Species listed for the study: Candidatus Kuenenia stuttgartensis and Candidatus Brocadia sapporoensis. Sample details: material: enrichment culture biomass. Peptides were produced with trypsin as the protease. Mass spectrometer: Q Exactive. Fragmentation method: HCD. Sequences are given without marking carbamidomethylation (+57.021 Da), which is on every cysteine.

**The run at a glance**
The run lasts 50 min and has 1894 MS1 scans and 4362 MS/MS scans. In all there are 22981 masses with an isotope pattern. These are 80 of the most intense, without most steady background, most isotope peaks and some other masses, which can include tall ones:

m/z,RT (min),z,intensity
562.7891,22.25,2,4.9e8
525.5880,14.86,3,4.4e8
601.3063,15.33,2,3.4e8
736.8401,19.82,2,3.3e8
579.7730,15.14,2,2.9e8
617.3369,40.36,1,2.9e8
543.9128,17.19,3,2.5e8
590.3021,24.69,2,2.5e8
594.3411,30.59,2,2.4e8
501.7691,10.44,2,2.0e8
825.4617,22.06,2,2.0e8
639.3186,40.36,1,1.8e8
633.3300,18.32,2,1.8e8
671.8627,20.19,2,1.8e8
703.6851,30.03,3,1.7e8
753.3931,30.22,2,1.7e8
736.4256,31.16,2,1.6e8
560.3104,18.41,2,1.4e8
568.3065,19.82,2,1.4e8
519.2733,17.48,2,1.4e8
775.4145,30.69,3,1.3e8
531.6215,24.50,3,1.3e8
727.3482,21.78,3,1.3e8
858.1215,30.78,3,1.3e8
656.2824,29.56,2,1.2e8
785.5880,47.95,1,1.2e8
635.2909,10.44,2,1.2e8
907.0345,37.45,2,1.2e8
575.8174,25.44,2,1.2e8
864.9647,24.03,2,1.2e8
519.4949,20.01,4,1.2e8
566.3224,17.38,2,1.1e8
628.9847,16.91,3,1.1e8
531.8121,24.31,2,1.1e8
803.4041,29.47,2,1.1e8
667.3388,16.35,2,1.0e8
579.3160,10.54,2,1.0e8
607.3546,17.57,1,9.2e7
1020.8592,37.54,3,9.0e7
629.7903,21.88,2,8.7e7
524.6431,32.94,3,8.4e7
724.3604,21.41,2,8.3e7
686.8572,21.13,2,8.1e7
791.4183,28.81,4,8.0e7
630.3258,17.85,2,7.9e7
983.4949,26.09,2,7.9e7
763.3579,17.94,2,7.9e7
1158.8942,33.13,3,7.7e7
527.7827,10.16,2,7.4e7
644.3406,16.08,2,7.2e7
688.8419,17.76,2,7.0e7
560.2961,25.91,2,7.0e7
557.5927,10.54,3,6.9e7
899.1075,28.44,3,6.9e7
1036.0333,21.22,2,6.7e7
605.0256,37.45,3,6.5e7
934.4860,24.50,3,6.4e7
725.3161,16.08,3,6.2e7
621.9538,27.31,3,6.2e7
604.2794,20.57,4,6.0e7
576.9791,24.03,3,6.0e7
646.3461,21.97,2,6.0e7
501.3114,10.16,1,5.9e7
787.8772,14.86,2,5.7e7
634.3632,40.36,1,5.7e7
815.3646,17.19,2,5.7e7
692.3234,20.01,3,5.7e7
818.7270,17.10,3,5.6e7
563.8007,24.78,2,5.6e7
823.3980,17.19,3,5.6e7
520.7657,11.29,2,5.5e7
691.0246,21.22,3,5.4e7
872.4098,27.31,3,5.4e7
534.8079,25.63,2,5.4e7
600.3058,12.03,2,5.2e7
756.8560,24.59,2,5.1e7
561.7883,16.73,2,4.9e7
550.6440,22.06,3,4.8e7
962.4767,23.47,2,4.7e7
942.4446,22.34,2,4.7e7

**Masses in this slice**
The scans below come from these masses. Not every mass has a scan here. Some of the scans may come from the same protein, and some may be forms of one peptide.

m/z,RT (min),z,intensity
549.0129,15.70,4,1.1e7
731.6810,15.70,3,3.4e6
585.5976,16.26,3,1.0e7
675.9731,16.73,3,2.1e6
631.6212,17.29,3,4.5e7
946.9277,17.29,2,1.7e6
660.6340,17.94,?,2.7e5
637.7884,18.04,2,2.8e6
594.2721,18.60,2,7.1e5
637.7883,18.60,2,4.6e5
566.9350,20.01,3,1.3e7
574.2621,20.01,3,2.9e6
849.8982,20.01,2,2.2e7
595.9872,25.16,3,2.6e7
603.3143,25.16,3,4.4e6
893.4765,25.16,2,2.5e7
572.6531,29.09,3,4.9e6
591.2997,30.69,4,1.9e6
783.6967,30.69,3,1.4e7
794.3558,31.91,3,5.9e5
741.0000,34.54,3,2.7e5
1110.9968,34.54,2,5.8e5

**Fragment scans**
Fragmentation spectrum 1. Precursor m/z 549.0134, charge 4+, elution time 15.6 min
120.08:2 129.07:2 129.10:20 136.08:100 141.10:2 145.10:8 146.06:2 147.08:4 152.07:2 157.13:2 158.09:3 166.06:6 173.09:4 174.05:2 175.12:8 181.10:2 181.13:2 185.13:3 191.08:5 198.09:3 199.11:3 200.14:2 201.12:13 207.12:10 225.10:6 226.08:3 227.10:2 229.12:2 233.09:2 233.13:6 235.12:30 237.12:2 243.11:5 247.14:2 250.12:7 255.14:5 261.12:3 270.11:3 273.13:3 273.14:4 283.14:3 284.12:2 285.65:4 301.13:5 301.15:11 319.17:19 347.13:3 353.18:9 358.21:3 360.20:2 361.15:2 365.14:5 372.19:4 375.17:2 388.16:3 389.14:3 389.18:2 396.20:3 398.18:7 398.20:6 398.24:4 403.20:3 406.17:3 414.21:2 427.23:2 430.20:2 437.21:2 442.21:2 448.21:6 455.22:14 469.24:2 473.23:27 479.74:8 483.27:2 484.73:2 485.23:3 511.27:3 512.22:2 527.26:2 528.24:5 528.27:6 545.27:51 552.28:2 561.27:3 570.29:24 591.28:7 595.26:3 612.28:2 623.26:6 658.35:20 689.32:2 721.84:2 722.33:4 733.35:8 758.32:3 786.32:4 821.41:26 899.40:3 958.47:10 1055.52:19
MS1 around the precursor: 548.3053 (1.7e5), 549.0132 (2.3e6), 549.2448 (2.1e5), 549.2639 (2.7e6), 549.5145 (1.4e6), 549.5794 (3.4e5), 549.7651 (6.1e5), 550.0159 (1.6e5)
Fragment matches: y1 175.12 | y3 319.17 | y4 448.21 | y5 545.27 | y5 2+ 273.14 | y6 658.35 | y7 821.41 | y8 958.47 | y8 2+ 479.74 | y9 1055.52 | y9 2+ 528.27 | b2 173.09 | b4 358.21 | b5 473.23 | b5 2+ 237.12 | b6 570.29 | b6 2+ 285.65 | b7 733.35 | y1-NH3 158.09 | y4-H2O 430.20 | y5-H2O 527.26 | y5-NH3 528.24 | y12-H2O 2+ 721.84 | y12-NH3 2+ 722.33 | b5-H2O 455.22 | b6-H2O 552.28 | a2 145.10 | int PE-CO 199.11 | int AK 200.14 | int PH-CO 207.12 | int PE 227.10 | int PY-CO 233.13 | int PH 235.12 | int QN 243.11 | int PY 261.12 | int GDP 270.11 | int HY-CO 273.13 | int PEG 284.12 | int HY 301.13 | int KGD 301.15 | int AKGD 372.19 | int NYP 375.17 | int PYQ 389.18 | int YPH 398.18 | int KGDP 398.20 | int YQN 406.17 | int HYI 414.21 | int PHYI 511.27 | int NYPH 512.22 | Imm-Y 136.08
Rank 1: TAKGDPYQNYPHYIPEGSR
Conf.: 99%
Source protein: Hydrazine synthase subunit alpha (kuste2861, Q1Q0T2, Kuenenia stuttgartiensis)

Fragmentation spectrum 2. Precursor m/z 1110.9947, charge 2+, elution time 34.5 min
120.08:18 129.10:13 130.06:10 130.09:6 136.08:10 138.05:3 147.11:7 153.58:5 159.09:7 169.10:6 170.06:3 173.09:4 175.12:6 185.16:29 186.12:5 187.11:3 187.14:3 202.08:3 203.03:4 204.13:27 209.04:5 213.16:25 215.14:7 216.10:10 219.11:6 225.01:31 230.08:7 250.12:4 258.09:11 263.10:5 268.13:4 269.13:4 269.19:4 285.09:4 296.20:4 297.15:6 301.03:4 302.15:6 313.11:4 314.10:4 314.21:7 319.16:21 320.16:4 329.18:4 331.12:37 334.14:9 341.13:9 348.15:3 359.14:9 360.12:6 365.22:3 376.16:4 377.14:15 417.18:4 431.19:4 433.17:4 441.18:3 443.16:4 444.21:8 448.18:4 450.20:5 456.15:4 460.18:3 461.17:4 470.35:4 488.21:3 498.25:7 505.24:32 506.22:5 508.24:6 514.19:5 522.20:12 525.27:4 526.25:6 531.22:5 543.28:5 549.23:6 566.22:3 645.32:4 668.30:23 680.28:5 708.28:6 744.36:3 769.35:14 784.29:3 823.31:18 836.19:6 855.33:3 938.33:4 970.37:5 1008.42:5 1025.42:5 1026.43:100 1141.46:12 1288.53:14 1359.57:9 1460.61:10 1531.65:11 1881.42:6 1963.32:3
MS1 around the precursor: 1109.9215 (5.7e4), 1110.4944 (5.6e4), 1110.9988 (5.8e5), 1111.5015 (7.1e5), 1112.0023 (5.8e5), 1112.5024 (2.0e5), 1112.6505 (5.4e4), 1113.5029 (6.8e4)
Fragment matches: y1 147.11 | y2 204.13 | y3 319.16 | y4 505.24 | y5 668.30 | y6 769.35 | y8 1026.43 | y9 1141.46 | y10 1288.53 | y11 1359.57 | y11 2+ 680.28 | y12 1460.61 | y13 1531.65 | b2 213.16 | b3 314.21 | b5 543.28 | y1-H2O 129.10 | y1-NH3 130.09 | y2-H2O 186.12 | y2-NH3 187.11 | y4-NH3 488.21 | y8-H2O 1008.42 | b3-H2O 296.20 | b5-H2O 525.27 | b5-NH3 526.25 | b7-NH3 744.36 | a2 185.16 | int AT 173.09 | int LT-CO 187.14 | int ND-CO 202.08 | int LT 215.14 | int TN 216.10 | int FA 219.11 | int ND 230.08 | int PC 258.09 | int DF 263.10 | int FAT-H2O 302.15 | int TND-H2O 313.11 | int FAT 320.16 | int LTN 329.18 | int TND 331.12 | int DFA 334.14 | int PCT-H2O 341.13 | int PCT 359.14 | int NDF 377.14 | int AFDP 431.19 | int LTND 444.21 | int NDFA 448.18 | int PCTY 522.20 | int TYWD 566.22 | int PCTYW 708.28 | int PCTYWD 823.31 | Imm-F 120.08 | Imm-Y 136.08 | Imm-W 159.09
Rank 1: VLTNDFATAFDPCTYWDGK
Conf.: 99%
Source protein: Hydrazine synthase subunit alpha (kuste2861, Q1Q0T2, Kuenenia stuttgartiensis)

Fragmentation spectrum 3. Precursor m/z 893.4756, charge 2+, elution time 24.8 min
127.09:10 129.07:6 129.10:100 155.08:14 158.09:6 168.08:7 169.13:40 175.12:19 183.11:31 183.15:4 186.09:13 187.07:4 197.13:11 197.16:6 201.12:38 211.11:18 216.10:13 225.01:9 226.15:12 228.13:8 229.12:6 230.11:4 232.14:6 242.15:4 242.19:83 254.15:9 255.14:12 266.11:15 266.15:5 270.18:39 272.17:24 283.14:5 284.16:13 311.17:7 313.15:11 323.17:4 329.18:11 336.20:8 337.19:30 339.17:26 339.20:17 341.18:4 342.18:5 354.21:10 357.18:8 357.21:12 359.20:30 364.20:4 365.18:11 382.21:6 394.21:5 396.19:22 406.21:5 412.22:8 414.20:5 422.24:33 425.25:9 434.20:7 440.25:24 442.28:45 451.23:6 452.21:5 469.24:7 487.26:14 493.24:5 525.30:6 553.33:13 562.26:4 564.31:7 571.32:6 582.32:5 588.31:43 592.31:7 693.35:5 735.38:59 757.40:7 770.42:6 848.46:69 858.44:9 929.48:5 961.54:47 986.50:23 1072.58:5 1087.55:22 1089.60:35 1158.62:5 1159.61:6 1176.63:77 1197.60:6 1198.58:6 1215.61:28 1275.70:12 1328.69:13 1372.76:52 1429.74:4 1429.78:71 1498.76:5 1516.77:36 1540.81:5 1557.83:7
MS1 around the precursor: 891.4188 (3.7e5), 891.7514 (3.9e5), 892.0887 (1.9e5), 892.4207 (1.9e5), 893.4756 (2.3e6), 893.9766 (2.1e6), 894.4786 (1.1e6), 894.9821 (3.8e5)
Fragment matches: y1 175.12 | y2 272.17 | y3 359.20 | y4 487.26 | y5 588.31 | y6 735.38 | y7 848.46 | y8 961.54 | y9 1089.60 | y10 1176.63 | y11 1275.70 | y12 1372.76 | y13 1429.78 | y14 1557.83 | b2 229.12 | b3 357.18 | b4 414.20 | y1-NH3 158.09 | y2-NH3 255.14 | y3-NH3 342.18 | y9-NH3 1072.58 | y10-H2O 1158.62 | y10-NH3 1159.61 | y14-NH3 1540.81 | y14-H2O 2+ 770.42 | b2-H2O 211.11 | b3-H2O 339.17 | b4-H2O 396.19 | b5-H2O 493.24 | b6-H2O 592.31 | a2 201.12 | a3 329.18 | int GP-CO 127.09 | int GP 155.08 | int PV-CO 169.13 | int QG 186.09 | int PV 197.13 | int SQ 216.10 | int VQ 228.13 | int TQ 230.11 | int QI 242.15 | int GPV 254.15 | int PVS-H2O 266.15 | int QGP 283.14 | int PVS 284.16 | int QSP 313.15 | int GPVS 341.18 | int VQGP 382.21 | int PVSQ 412.22 | int PVSQI 525.30
Rank 1: EVQGPVSQILFTQSPR
Conf.: 99%
Source protein: Hydrazine synthase subunit alpha (kuste2861, Q1Q0T2, Kuenenia stuttgartiensis)

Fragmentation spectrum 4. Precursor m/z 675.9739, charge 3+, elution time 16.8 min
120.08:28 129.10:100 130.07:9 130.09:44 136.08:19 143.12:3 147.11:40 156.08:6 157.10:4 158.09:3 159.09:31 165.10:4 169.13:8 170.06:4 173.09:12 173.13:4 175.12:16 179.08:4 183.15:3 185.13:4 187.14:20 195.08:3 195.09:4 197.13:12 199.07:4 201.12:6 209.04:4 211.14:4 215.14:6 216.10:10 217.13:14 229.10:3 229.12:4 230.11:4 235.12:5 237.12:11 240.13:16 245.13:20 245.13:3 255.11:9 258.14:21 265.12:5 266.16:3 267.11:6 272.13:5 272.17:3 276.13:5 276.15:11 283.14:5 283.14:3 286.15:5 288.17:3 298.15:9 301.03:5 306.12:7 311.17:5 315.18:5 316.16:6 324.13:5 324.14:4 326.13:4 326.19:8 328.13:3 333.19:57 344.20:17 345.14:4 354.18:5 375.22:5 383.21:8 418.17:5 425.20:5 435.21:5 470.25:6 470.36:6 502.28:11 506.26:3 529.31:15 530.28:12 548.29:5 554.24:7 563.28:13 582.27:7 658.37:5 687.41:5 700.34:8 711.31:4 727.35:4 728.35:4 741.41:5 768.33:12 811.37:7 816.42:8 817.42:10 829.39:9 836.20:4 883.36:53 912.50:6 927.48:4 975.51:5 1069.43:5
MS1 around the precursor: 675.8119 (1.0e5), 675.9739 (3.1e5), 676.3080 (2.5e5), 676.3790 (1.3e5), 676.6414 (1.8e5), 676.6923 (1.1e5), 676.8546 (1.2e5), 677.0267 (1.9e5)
Fragment matches: y1 147.11 | y2 276.15 | y3 375.22 | y4 506.26 | y5 563.28 | y6 700.34 | y7 829.39 | b2 272.13 | b4 582.27 | b5 711.31 | b6 768.33 | b7 883.36 | b8 1069.43 | y1-H2O 129.10 | y1-NH3 130.09 | y2-H2O 258.14 | y7-H2O 811.37 | b2-NH3 255.11 | b3-NH3 418.17 | int EHG-H2O 306.12 | int EHG 324.13 | int HGM 326.13 | int HGMV 425.20 | Imm-F 120.08 | Imm-Y 136.08 | Imm-W 159.09
Rank 1: DRYFEGDWKEHGMVEK
Conf.: 99%
Source protein: Hydrazine synthase subunit alpha (kuste2861, Q1Q0T2, Kuenenia stuttgartiensis)

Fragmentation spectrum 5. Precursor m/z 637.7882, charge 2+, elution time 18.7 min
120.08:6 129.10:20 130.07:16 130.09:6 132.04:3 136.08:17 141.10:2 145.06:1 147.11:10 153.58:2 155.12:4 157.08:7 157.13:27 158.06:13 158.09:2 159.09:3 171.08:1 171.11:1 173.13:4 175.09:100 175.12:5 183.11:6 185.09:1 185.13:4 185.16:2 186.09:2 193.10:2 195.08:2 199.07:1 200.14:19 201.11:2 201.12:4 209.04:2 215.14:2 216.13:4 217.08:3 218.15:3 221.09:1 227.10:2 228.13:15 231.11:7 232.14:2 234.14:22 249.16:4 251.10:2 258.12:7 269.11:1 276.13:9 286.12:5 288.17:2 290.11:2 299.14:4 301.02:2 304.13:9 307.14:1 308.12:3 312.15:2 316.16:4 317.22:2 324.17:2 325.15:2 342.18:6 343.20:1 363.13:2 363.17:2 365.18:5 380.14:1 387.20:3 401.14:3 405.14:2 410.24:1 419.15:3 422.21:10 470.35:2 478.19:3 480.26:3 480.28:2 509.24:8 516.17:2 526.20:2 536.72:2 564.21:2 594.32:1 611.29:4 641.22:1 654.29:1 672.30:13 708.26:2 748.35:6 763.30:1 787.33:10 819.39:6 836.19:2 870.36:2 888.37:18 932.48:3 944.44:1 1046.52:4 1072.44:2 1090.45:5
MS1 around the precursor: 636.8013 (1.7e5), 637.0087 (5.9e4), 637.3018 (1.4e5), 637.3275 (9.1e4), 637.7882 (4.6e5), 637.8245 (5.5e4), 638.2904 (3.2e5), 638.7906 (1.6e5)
Fragment matches: y1 147.11 | y2 234.14 | y3 365.18 | y4 422.21 | y5 509.24 | y6 672.30 | y7 787.33 | y8 888.37 | y9 1090.45 | b2 185.13 | b3 387.20 | y1-H2O 129.10 | y1-NH3 130.09 | y2-H2O 216.13 | y6-H2O 654.29 | y8-H2O 870.36 | y9-H2O 1072.44 | y9-H2O 2+ 536.72 | a2 157.13 | int YSG-H2O 290.11 | int YSG 308.12 | int SGMS 363.13 | int TDY 380.14 | int W[+15.9949]TD-H2O 401.14 | int W[+15.9949]TD 419.15 | Imm-Y 136.08 | Imm-W 159.09
Rank 1: ALW[+15.9949]TDYSGMSK
Conf.: 90%
Source protein: Hydrazine synthase subunit alpha (kuste2861, Q1Q0T2, Kuenenia stuttgartiensis)

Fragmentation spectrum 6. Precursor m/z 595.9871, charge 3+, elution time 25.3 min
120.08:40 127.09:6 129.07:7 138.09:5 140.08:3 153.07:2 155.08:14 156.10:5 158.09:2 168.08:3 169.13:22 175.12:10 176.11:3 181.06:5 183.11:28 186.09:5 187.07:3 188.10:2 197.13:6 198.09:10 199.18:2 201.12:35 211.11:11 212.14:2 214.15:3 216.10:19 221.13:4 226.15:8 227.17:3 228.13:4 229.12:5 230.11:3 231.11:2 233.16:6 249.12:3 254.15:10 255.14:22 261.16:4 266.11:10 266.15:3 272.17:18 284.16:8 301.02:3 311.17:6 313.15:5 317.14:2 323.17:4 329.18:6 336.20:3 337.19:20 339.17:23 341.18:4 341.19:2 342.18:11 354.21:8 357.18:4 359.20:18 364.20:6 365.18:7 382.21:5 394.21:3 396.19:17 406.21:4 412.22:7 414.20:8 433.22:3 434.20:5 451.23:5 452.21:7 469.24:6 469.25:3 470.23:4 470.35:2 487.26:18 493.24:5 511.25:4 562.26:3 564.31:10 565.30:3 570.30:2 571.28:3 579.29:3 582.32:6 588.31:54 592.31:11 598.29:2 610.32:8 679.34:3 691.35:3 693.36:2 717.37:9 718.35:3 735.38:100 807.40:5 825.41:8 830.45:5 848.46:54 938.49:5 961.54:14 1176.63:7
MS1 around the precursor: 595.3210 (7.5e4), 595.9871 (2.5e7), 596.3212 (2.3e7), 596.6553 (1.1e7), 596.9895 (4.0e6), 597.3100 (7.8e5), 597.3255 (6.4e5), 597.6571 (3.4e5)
Same neutral mass as scan 3, in a different charge state and at about the same time. The peaks in common include that scan's y2, y3, y4, y5, y6, y7, y8 and y10.
Fragment matches: y1 175.12 | y2 272.17 | y3 359.20 | y4 487.26 | y5 588.31 | y6 735.38 | y7 848.46 | y8 961.54 | y10 1176.63 | b2 229.12 | b3 357.18 | b4 414.20 | b5 511.25 | b6 610.32 | b8 825.41 | b9 938.49 | y1-NH3 158.09 | y2-NH3 255.14 | y3-H2O 341.19 | y3-NH3 342.18 | y4-H2O 469.25 | y4-NH3 470.23 | y5-H2O 570.30 | y5-NH3 571.28 | y6-H2O 717.37 | y6-NH3 718.35 | y7-H2O 830.45 | b2-H2O 211.11 | b3-H2O 339.17 | b4-H2O 396.19 | b5-H2O 493.24 | b6-H2O 592.31 | b7-H2O 679.34 | b8-H2O 807.40 | a2 201.12 | a3 329.18 | a6 582.32 | int GP-CO 127.09 | int GP 155.08 | int PV-CO 169.13 | int QG 186.09 | int SQ-CO 188.10 | int PV 197.13 | int SQ-H2O 198.09 | int IL-CO 199.18 | int SQ 216.10 | int FT-CO 221.13 | int IL 227.17 | int VQ 228.13 | int TQ 230.11 | int FT-H2O 231.11 | int LF-CO 233.16 | int FT 249.12 | int GPV 254.15 | int LF 261.16 | int PVS-H2O 266.15 | int PVS 284.16 | int QSP 313.15 | int TQS 317.14 | int GPVS 341.18 | int VQGP 382.21 | int PVSQ 412.22 | Imm-F 120.08
Rank 1: EVQGPVSQILFTQSPR
Conf.: 99%
Source protein: Hydrazine synthase subunit alpha (kuste2861, Q1Q0T2, Kuenenia stuttgartiensis)

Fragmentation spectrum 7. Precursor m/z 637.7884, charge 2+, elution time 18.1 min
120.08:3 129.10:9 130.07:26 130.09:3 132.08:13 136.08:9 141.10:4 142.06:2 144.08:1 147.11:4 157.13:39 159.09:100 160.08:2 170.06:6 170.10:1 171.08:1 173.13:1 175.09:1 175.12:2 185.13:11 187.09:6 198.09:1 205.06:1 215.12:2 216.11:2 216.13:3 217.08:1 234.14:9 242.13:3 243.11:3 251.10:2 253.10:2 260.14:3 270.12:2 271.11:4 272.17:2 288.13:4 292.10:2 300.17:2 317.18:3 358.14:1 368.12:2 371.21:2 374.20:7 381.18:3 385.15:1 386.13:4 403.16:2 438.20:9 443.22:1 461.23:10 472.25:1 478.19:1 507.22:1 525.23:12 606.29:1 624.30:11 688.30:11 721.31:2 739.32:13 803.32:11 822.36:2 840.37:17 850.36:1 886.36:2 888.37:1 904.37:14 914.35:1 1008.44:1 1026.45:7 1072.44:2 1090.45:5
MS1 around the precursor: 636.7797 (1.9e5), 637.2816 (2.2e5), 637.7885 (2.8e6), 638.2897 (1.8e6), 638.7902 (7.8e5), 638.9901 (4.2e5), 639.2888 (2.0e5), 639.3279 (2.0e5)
Same precursor as scan 5. A modification may sit on another residue here, which would move the fragments between the two sites. The peaks in common include that scan's b2, y1, y2 and y9.
Fragment matches: y1 147.11 | y2 234.14 | y3 381.18 | y4 438.20 | y5 525.23 | y6 688.30 | y7 803.32 | y8 904.37 | y9 1090.45 | b2 185.13 | b3 371.21 | b4 472.25 | y1-H2O 129.10 | y1-NH3 130.09 | y2-H2O 216.13 | y3-CH4SO 317.18 | y4-CH4SO 374.20 | y5-CH4SO 461.23 | y5-H2O 507.22 | y6-CH4SO 624.30 | y7-CH4SO 739.32 | y8-CH4SO 840.37 | y8-H2O 886.36 | y9-CH4SO 1026.45 | y9-H2O 1072.44 | a2 157.13 | int GM[+15.9949] 205.06 | int TD 217.08 | int YS 251.10 | int WT-CO 260.14 | int WT-H2O 270.12 | int LW-CO 272.17 | int WT 288.13 | int SGM[+15.9949] 292.10 | int LW 300.17 | int WTD-H2O 385.15 | int WTD 403.16 | Imm-Y 136.08 | Imm-W 159.09
Rank 1: ALWTDYSGM[+15.9949]SK
Conf.: 99%
Source protein: Hydrazine synthase subunit alpha (kuste2861, Q1Q0T2, Kuenenia stuttgartiensis)

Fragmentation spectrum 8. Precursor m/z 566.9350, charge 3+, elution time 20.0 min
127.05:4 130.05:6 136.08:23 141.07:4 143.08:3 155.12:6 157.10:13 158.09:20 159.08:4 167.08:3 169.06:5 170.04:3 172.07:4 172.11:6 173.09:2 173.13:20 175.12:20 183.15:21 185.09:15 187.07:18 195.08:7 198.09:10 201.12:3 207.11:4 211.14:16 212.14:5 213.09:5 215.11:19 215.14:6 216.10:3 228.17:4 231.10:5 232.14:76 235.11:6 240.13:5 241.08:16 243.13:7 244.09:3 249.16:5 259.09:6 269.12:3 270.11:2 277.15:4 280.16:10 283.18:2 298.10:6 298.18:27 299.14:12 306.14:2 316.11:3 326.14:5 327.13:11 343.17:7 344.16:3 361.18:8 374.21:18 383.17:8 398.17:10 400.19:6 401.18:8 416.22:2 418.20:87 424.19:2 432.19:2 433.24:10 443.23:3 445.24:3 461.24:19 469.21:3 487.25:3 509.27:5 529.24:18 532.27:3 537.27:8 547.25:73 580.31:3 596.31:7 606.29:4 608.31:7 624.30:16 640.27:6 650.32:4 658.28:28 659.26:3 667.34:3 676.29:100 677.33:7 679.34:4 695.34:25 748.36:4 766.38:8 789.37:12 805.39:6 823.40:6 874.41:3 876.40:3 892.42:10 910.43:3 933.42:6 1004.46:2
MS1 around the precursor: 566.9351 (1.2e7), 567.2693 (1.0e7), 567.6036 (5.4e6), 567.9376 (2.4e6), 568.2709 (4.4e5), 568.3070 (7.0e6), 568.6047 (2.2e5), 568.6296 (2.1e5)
Fragment matches: y1 175.12 | y2 232.14 | y3 361.18 | y4 418.20 | y5 547.25 | y6 676.29 | y7 789.37 | y8 876.40 | y9 933.42 | y10 1004.46 | b2 185.09 | b3 298.18 | b4 461.24 | b5 624.30 | b6 695.34 | b7 766.38 | b8 823.40 | b9 910.43 | y1-NH3 158.09 | y2-NH3 215.11 | y3-H2O 343.17 | y3-NH3 344.16 | y4-H2O 400.19 | y4-NH3 401.18 | y5-H2O 529.24 | y6-H2O 658.28 | y6-NH3 659.26 | b2-H2O 167.08 | b3-H2O 280.16 | b4-H2O 443.23 | b5-H2O 606.29 | b6-H2O 677.33 | b7-H2O 748.36 | b8-H2O 805.39 | b9-H2O 892.42 | a2 157.10 | a4 433.24 | a5 596.31 | a6 667.34 | int AA 143.08 | int EG-CO 159.08 | int EG-H2O 169.06 | int SI-CO 173.13 | int PI-CO 183.15 | int EG 187.07 | int AGS-H2O 198.09 | int SI 201.12 | int YA-CO 207.11 | int PI 211.14 | int IE-CO 215.14 | int AGS 216.10 | int EE-CO 231.10 | int YA 235.11 | int EE-H2O 241.08 | int IE 243.13 | int GEG 244.09 | int IY-CO 249.16 | int EE 259.09 | int IY 277.15 | int EEG-H2O 298.10 | int YY-CO 299.14 | int YAA 306.14 | int EEG 316.11 | int YY 327.13 | int PIY 374.21 | int YYA 398.17 | int YYAA 469.21 | int PIYY 537.27 | int PIYYA 608.31 | int PIYYAA 679.34 | Imm-Y 136.08
Rank 1: SPIYYAAGSIEEGEGR
Conf.: 99%
Source protein: Hydrazine synthase subunit alpha (kuste2861, Q1Q0T2, Kuenenia stuttgartiensis)

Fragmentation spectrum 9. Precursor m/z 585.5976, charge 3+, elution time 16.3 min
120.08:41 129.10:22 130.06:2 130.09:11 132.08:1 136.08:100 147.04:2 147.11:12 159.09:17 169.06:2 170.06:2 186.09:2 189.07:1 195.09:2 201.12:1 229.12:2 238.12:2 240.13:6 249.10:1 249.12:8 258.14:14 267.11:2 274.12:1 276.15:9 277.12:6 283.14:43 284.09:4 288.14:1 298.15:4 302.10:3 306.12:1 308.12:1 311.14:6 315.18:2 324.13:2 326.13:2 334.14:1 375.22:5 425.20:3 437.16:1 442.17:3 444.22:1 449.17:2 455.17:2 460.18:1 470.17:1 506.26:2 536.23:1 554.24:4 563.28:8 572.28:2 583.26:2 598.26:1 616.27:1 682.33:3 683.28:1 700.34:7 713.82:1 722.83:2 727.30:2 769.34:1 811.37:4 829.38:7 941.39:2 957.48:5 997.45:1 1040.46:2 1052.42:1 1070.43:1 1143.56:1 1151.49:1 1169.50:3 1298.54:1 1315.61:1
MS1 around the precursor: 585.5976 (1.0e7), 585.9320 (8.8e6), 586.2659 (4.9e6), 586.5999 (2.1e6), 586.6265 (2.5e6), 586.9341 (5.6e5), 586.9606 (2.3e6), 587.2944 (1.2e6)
Against scan 4, this peptide measures about 271.13 Da lighter. Shared peaks include scan 4's y1, y2, y3, y4, y5, y6 and y7. Moved by the same mass: scan 4's b4 to 311.14 (b2 here).
Fragment matches: y1 147.11 | y2 276.15 | y3 375.22 | y4 506.26 | y5 563.28 | y6 700.34 | y7 829.38 | y8 957.48 | y9 1143.56 | y9 2+ 572.28 | y11 1315.61 | y12 2+ 722.83 | b2 311.14 | y1-H2O 129.10 | y1-NH3 130.09 | y2-H2O 258.14 | y6-H2O 682.33 | y7-H2O 811.37 | y12-H2O 2+ 713.82 | a2 283.14 | int GM 189.07 | int HG 195.09 | int VE-CO 201.12 | int VE 229.12 | int EH-H2O 249.10 | int FE-CO 249.12 | int EH 267.11 | int FE 277.12 | int EGD-H2O 284.09 | int GMV 288.14 | int EGD 302.10 | int EHG-H2O 306.12 | int WK 315.18 | int EHG 324.13 | int HGM 326.13 | int FEG 334.14 | int HGMV 425.20 | int WKE 444.22 | int FEGD 449.17 | int EHGM 455.17 | Imm-F 120.08 | Imm-Y 136.08 | Imm-W 159.09
Rank 1: YFEGDWKEHGMVEK
Conf.: 99%
Source protein: Hydrazine synthase subunit alpha (kuste2861, Q1Q0T2, Kuenenia stuttgartiensis)

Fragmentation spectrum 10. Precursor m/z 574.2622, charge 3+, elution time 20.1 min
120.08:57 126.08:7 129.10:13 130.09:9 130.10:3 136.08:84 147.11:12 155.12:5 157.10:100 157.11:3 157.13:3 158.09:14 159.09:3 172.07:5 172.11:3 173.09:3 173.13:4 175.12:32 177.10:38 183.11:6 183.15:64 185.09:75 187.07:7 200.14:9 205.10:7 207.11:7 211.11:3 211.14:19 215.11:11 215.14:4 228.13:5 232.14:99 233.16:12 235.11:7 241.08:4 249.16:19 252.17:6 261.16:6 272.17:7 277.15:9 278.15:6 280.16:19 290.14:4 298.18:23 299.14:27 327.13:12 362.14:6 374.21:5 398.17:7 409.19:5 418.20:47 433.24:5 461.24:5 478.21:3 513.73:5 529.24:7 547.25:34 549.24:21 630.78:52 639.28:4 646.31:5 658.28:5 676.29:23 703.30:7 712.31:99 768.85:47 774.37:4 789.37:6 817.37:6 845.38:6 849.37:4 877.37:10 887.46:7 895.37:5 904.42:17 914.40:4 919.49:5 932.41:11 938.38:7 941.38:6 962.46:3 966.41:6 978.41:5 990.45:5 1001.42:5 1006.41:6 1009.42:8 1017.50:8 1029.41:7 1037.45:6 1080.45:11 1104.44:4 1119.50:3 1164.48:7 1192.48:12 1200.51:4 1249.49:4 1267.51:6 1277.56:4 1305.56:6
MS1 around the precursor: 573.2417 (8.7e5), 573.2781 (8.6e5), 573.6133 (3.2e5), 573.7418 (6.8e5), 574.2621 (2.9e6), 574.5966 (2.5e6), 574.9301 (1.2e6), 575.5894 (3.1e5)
Fragment matches: none made
Rank 1: unknown

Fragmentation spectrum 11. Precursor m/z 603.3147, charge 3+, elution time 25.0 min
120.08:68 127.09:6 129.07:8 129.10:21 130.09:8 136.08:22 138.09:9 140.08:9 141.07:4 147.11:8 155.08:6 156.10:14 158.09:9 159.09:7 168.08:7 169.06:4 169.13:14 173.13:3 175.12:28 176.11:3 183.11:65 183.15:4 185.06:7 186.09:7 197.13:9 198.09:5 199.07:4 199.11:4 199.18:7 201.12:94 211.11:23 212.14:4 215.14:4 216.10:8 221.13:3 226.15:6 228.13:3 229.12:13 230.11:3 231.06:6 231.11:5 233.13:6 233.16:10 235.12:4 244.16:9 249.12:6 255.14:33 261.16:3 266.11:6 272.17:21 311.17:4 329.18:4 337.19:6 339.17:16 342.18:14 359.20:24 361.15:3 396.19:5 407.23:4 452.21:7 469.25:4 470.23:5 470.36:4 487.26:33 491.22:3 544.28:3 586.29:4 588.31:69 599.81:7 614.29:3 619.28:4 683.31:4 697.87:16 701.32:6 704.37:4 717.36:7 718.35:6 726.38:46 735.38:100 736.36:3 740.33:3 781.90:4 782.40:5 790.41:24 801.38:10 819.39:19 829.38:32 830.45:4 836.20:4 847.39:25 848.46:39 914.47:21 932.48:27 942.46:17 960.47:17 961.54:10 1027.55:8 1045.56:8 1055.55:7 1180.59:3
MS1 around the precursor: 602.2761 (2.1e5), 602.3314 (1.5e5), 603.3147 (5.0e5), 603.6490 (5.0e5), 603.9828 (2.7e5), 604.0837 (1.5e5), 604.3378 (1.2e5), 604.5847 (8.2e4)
Fragment matches: none made
Rank 1: unassigned

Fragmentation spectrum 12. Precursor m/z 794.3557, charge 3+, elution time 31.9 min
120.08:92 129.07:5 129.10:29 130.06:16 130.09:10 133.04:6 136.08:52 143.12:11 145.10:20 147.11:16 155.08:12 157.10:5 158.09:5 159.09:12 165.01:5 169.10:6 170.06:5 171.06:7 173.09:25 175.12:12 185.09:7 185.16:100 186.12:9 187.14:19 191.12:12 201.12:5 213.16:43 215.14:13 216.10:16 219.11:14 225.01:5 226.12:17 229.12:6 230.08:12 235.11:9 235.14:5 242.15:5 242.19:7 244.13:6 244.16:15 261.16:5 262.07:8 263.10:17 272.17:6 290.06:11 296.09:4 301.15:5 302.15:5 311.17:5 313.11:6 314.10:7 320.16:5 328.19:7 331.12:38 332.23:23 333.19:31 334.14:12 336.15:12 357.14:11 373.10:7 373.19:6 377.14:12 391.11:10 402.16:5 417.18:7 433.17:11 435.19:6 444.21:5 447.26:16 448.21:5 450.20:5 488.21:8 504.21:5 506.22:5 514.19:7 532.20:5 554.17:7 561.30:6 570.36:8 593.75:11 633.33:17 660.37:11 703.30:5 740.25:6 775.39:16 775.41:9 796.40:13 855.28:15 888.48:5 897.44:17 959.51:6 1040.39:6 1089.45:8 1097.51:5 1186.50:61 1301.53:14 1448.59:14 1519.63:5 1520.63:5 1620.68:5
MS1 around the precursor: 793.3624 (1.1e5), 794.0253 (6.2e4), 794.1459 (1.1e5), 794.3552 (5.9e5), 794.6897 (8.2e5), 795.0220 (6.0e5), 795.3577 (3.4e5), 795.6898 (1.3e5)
Fragment matches: none made
Rank 1: none found

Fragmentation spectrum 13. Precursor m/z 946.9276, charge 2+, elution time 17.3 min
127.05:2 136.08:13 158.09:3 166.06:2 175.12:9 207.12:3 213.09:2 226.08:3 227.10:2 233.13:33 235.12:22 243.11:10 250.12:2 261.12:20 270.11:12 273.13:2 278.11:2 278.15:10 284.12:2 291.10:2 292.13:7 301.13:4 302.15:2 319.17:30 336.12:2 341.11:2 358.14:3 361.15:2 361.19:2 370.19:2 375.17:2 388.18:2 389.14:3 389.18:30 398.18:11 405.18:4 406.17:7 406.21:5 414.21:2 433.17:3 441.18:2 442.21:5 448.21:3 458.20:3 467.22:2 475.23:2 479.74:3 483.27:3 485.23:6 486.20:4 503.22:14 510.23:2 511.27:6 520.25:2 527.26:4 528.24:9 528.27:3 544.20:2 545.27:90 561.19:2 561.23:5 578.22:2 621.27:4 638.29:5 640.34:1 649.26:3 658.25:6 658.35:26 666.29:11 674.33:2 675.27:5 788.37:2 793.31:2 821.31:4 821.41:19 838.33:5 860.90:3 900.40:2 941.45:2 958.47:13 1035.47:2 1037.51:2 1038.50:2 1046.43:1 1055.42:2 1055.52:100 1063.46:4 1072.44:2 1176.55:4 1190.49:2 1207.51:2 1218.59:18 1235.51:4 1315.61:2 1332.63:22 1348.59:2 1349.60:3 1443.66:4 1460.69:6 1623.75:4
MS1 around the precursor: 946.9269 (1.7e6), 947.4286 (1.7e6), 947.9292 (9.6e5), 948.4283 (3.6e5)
Relative to scan 1, this peptide measures about 300.18 Da lighter. Shared peaks include that scan's y4, y5, y6, y7, y8, y8 2+, y9 and y9 2+. Shifted by that mass: that scan's b6 to 270.11 (b3 here), b7 to 433.17 (b4 here).
Fragment matches: y1 175.12 | y3 319.17 | y4 448.21 | y5 545.27 | y6 658.35 | y7 821.41 | y8 958.47 | y8 2+ 479.74 | y9 1055.52 | y9 2+ 528.27 | y10 1218.59 | y11 1332.63 | y12 1460.69 | y13 1623.75 | y14 2+ 860.90 | b3 270.11 | b4 433.17 | b5 561.23 | b6 675.27 | b7 838.33 | b9 1072.44 | b10 1235.51 | b11 1348.59 | y1-NH3 158.09 | y3-NH3 302.15 | y5-H2O 527.26 | y5-NH3 528.24 | y6-H2O 640.34 | y8-NH3 941.45 | y9-H2O 1037.51 | y9-NH3 1038.50 | y11-NH3 1315.61 | y12-NH3 1443.66 | b5-NH3 544.20 | b6-NH3 658.25 | b7-NH3 821.31 | b9-NH3 1055.42 | b11-NH3 2+ 666.29 | a4 405.18 | a10 1207.51 | int PH-CO 207.12 | int DP 213.09 | int PE 227.10 | int PY-CO 233.13 | int PH 235.12 | int QN 243.11 | int NY-CO 250.12 | int PY 261.12 | int HY-CO 273.13 | int NY 278.11 | int PEG 284.12 | int YQ 292.13 | int HY 301.13 | int NYP 375.17 | int PYQ 389.18 | int YPH 398.18 | int YQN 406.17 | int HYI 414.21 | int PYQN 503.22 | int PHYI 511.27 | Imm-Y 136.08 | b11 M+1 1349.60
Rank 1: GDPYQNYPHYIPEGSR
Conf.: 99%
Source protein: Hydrazine synthase subunit alpha (kuste2861, Q1Q0T2, Kuenenia stuttgartiensis)

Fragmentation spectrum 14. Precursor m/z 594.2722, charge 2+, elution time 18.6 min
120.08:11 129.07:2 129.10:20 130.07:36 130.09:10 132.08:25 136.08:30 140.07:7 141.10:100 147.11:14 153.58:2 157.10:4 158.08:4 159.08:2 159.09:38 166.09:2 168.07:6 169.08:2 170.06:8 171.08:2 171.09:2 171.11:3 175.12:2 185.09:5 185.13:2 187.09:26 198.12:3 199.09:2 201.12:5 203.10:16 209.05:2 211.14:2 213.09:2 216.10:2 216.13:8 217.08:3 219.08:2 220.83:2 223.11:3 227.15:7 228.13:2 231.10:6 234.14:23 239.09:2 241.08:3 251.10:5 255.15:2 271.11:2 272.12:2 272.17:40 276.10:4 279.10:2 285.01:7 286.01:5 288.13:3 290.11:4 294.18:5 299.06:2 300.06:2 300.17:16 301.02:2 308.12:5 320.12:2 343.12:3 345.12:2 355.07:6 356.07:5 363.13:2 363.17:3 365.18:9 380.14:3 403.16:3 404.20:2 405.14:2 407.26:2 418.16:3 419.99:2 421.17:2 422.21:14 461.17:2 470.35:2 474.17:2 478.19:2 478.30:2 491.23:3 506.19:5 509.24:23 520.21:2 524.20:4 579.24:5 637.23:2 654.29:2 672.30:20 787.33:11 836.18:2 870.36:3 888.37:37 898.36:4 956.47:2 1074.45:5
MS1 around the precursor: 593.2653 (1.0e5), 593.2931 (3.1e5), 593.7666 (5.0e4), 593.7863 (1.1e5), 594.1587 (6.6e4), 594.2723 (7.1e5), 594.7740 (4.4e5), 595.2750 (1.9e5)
Compared with scan 5, the neutral mass is about 87.03 Da lighter. The two peak together, so the shorter may have broken off the longer in the ion source. The peaks in common include scan 5's y1, y2, y3, y4, y5, y6, y7 and y8. Shifted by that mass: scan 5's b3 to 300.17 (b2 here).
Fragment matches: y1 147.11 | y2 234.14 | y3 365.18 | y4 422.21 | y5 509.24 | y6 672.30 | y7 787.33 | y8 888.37 | y9 1074.45 | b2 300.17 | y1-H2O 129.10 | y1-NH3 130.09 | y2-H2O 216.13 | y4-H2O 404.20 | y5-H2O 491.23 | y6-H2O 654.29 | y8-H2O 870.36 | a2 272.17 | int SGM 276.10 | int YSG-H2O 290.11 | int YSG 308.12 | int SGMS 363.13 | int TDY 380.14 | int WTD 403.16 | Imm-Y 136.08 | Imm-W 159.09
Rank 1: LWTDYSGMSK
Conf.: 99%
Source protein: Hydrazine synthase subunit alpha (kuste2861, Q1Q0T2, Kuenenia stuttgartiensis)

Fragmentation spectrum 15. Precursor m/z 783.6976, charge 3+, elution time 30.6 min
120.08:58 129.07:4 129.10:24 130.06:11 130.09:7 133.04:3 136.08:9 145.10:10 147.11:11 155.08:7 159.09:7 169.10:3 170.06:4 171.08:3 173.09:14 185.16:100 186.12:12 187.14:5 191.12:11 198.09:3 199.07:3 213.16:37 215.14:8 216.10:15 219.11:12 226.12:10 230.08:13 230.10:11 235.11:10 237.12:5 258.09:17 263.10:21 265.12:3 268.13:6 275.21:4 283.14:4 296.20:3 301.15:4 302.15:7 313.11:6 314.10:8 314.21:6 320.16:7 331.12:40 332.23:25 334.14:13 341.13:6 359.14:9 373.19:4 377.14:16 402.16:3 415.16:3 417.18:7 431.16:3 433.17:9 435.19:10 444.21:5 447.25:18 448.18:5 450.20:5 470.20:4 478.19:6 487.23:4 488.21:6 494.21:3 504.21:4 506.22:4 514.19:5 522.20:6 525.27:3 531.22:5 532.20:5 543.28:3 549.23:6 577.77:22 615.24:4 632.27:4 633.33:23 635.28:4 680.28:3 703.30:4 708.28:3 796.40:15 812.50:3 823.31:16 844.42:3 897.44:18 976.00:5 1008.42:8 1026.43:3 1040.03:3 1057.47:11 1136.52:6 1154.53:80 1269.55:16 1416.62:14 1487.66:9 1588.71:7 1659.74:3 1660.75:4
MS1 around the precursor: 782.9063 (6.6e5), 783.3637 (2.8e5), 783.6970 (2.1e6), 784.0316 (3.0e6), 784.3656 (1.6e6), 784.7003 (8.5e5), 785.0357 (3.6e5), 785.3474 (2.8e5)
Compared with scan 2, this peptide measures about 128.10 Da heavier. Recurring here: that scan's b2, b3, b5 and y1. Moved by the same mass: that scan's y2 to 332.23 (y3 here), y3 to 447.25 (y4 here), y4 to 633.33 (y5 here), y5 to 796.40 (y6 here), y6 to 897.44 (y7 here).
Fragment matches: y1 147.11 | y2 275.21 | y3 332.23 | y4 447.25 | y5 633.33 | y6 796.40 | y7 897.44 | y8 1057.47 | y9 1154.53 | y9 2+ 577.77 | y10 1269.55 | y10 2+ 635.28 | y11 1416.62 | y12 1487.66 | y13 1588.71 | y14 1659.74 | b2 213.16 | b3 314.21 | b5 543.28 | y1-H2O 129.10 | y1-NH3 130.09 | y9-H2O 1136.52 | b3-H2O 296.20 | b5-H2O 525.27 | b8-H2O 844.42 | a2 185.16 | int AT-CO 145.10 | int AT-H2O 155.08 | int AT 173.09 | int GK 186.12 | int LT-CO 187.14 | int FA-CO 191.12 | int TN-H2O 198.09 | int LT 215.14 | int TN 216.10 | int FA 219.11 | int ND 230.08 | int PC-CO 230.10 | int DF-CO 235.11 | int TY-CO 237.12 | int PC 258.09 | int DF 263.10 | int TY 265.12 | int DGK 301.15 | int FAT-H2O 302.15 | int TND-H2O 313.11 | int FAT 320.16 | int TND 331.12 | int DFA 334.14 | int PCT-H2O 341.13 | int PCT 359.14 | int NDF 377.14 | int DFAT 435.19 | int LTND 444.21 | int NDFA 448.18 | int TNDF 478.19 | int WDGK 487.23 | int PCTY 522.20 | int PCTYW 708.28 | int PCTYWD 823.31 | Imm-F 120.08 | Imm-C(cam) 133.04 | Imm-Y 136.08 | Imm-W 159.09 | y14 M+1 1660.75
Rank 1: VLTNDFATAFDPCTYWDGKK
Conf.: 99%
Source protein: Hydrazine synthase subunit alpha (kuste2861, Q1Q0T2, Kuenenia stuttgartiensis)

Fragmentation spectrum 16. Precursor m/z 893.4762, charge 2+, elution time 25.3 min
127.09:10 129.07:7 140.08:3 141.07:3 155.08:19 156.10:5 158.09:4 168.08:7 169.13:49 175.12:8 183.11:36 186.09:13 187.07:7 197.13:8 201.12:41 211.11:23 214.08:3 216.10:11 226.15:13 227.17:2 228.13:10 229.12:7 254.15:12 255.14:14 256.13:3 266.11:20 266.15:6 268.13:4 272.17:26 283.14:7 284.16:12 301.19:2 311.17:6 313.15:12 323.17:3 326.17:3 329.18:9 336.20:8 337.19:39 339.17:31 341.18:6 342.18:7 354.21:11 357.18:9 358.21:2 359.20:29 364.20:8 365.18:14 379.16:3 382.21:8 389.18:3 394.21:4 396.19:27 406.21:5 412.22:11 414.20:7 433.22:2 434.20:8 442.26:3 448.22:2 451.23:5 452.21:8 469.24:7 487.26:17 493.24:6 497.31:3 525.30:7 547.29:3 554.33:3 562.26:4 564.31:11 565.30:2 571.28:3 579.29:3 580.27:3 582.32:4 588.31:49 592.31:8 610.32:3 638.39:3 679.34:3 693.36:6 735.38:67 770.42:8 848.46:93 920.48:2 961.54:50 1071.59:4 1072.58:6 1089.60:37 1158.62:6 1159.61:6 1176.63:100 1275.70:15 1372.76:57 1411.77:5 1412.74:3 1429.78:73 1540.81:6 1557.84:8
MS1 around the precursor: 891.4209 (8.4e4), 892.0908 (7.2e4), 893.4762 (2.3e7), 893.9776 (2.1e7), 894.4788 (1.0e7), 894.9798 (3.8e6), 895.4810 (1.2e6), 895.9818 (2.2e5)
The same precursor as scan 3 and at about the same time. Shared peaks include scan 3's y7, y8, y9, y10, y11, y12, y13 and y14.
Fragment matches: y1 175.12 | y2 272.17 | y3 359.20 | y4 487.26 | y5 588.31 | y6 735.38 | y7 848.46 | y8 961.54 | y9 1089.60 | y10 1176.63 | y11 1275.70 | y12 1372.76 | y13 1429.78 | y14 1557.84 | b2 229.12 | b3 357.18 | b4 414.20 | b6 610.32 | y1-NH3 158.09 | y2-NH3 255.14 | y3-NH3 342.18 | y5-NH3 571.28 | y9-H2O 1071.59 | y9-NH3 1072.58 | y10-H2O 1158.62 | y10-NH3 1159.61 | y13-H2O 1411.77 | y13-NH3 1412.74 | y14-NH3 1540.81 | y14-H2O 2+ 770.42 | b2-H2O 211.11 | b3-H2O 339.17 | b4-H2O 396.19 | b5-H2O 493.24 | b6-H2O 592.31 | b7-H2O 679.34 | b9-H2O 920.48 | a2 201.12 | a3 329.18 | a6 582.32 | int GP-CO 127.09 | int GP 155.08 | int PV-CO 169.13 | int QG 186.09 | int PV 197.13 | int SQ 216.10 | int IL 227.17 | int VQ 228.13 | int GPV 254.15 | int PVS-H2O 266.15 | int QGP 283.14 | int PVS 284.16 | int QSP 313.15 | int GPVS 341.18 | int VQGP 382.21 | int PVSQ 412.22 | int SQIL 442.26 | int PVSQI 525.30 | int PVSQIL 638.39
Rank 1: EVQGPVSQILFTQSPR
Conf.: 99%
Source protein: Hydrazine synthase subunit alpha (kuste2861, Q1Q0T2, Kuenenia stuttgartiensis)

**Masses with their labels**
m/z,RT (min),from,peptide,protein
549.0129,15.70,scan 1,TAKGDPYQNYPHYIPEGSR,kuste2861
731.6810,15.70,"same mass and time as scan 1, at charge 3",TAKGDPYQNYPHYIPEGSR,kuste2861
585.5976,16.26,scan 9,YFEGDWKEHGMVEK,kuste2861
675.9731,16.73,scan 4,DRYFEGDWKEHGMVEK,kuste2861
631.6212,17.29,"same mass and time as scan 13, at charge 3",GDPYQNYPHYIPEGSR,kuste2861
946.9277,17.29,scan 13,GDPYQNYPHYIPEGSR,kuste2861
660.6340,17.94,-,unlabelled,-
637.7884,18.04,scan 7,ALWTDYSGM[+15.9949]SK,kuste2861
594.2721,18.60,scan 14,LWTDYSGMSK,kuste2861
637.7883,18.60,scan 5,ALW[+15.9949]TDYSGMSK,kuste2861
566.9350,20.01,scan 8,SPIYYAAGSIEEGEGR,kuste2861
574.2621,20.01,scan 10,unlabelled,-
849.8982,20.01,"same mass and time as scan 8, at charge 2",SPIYYAAGSIEEGEGR,kuste2861
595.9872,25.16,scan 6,EVQGPVSQILFTQSPR,kuste2861
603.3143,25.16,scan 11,unlabelled,-
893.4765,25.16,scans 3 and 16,EVQGPVSQILFTQSPR,kuste2861
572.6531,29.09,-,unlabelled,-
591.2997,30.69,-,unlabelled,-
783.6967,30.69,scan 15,VLTNDFATAFDPCTYWDGKK,kuste2861
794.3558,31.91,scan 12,unlabelled,-
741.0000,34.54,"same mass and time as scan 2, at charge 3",VLTNDFATAFDPCTYWDGK,kuste2861
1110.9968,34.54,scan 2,VLTNDFATAFDPCTYWDGK,kuste2861

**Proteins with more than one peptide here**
- Scans 1, 2, 3, 4, 5, 6, 7, 8, 9, 13, 14, 15 and 16: 10 peptides of Hydrazine synthase subunit alpha (kuste2861, Q1Q0T2, Kuenenia stuttgartiensis). These scans cover residues 40-85, 98-117, 154-169 and 174-189 of its 809 residues.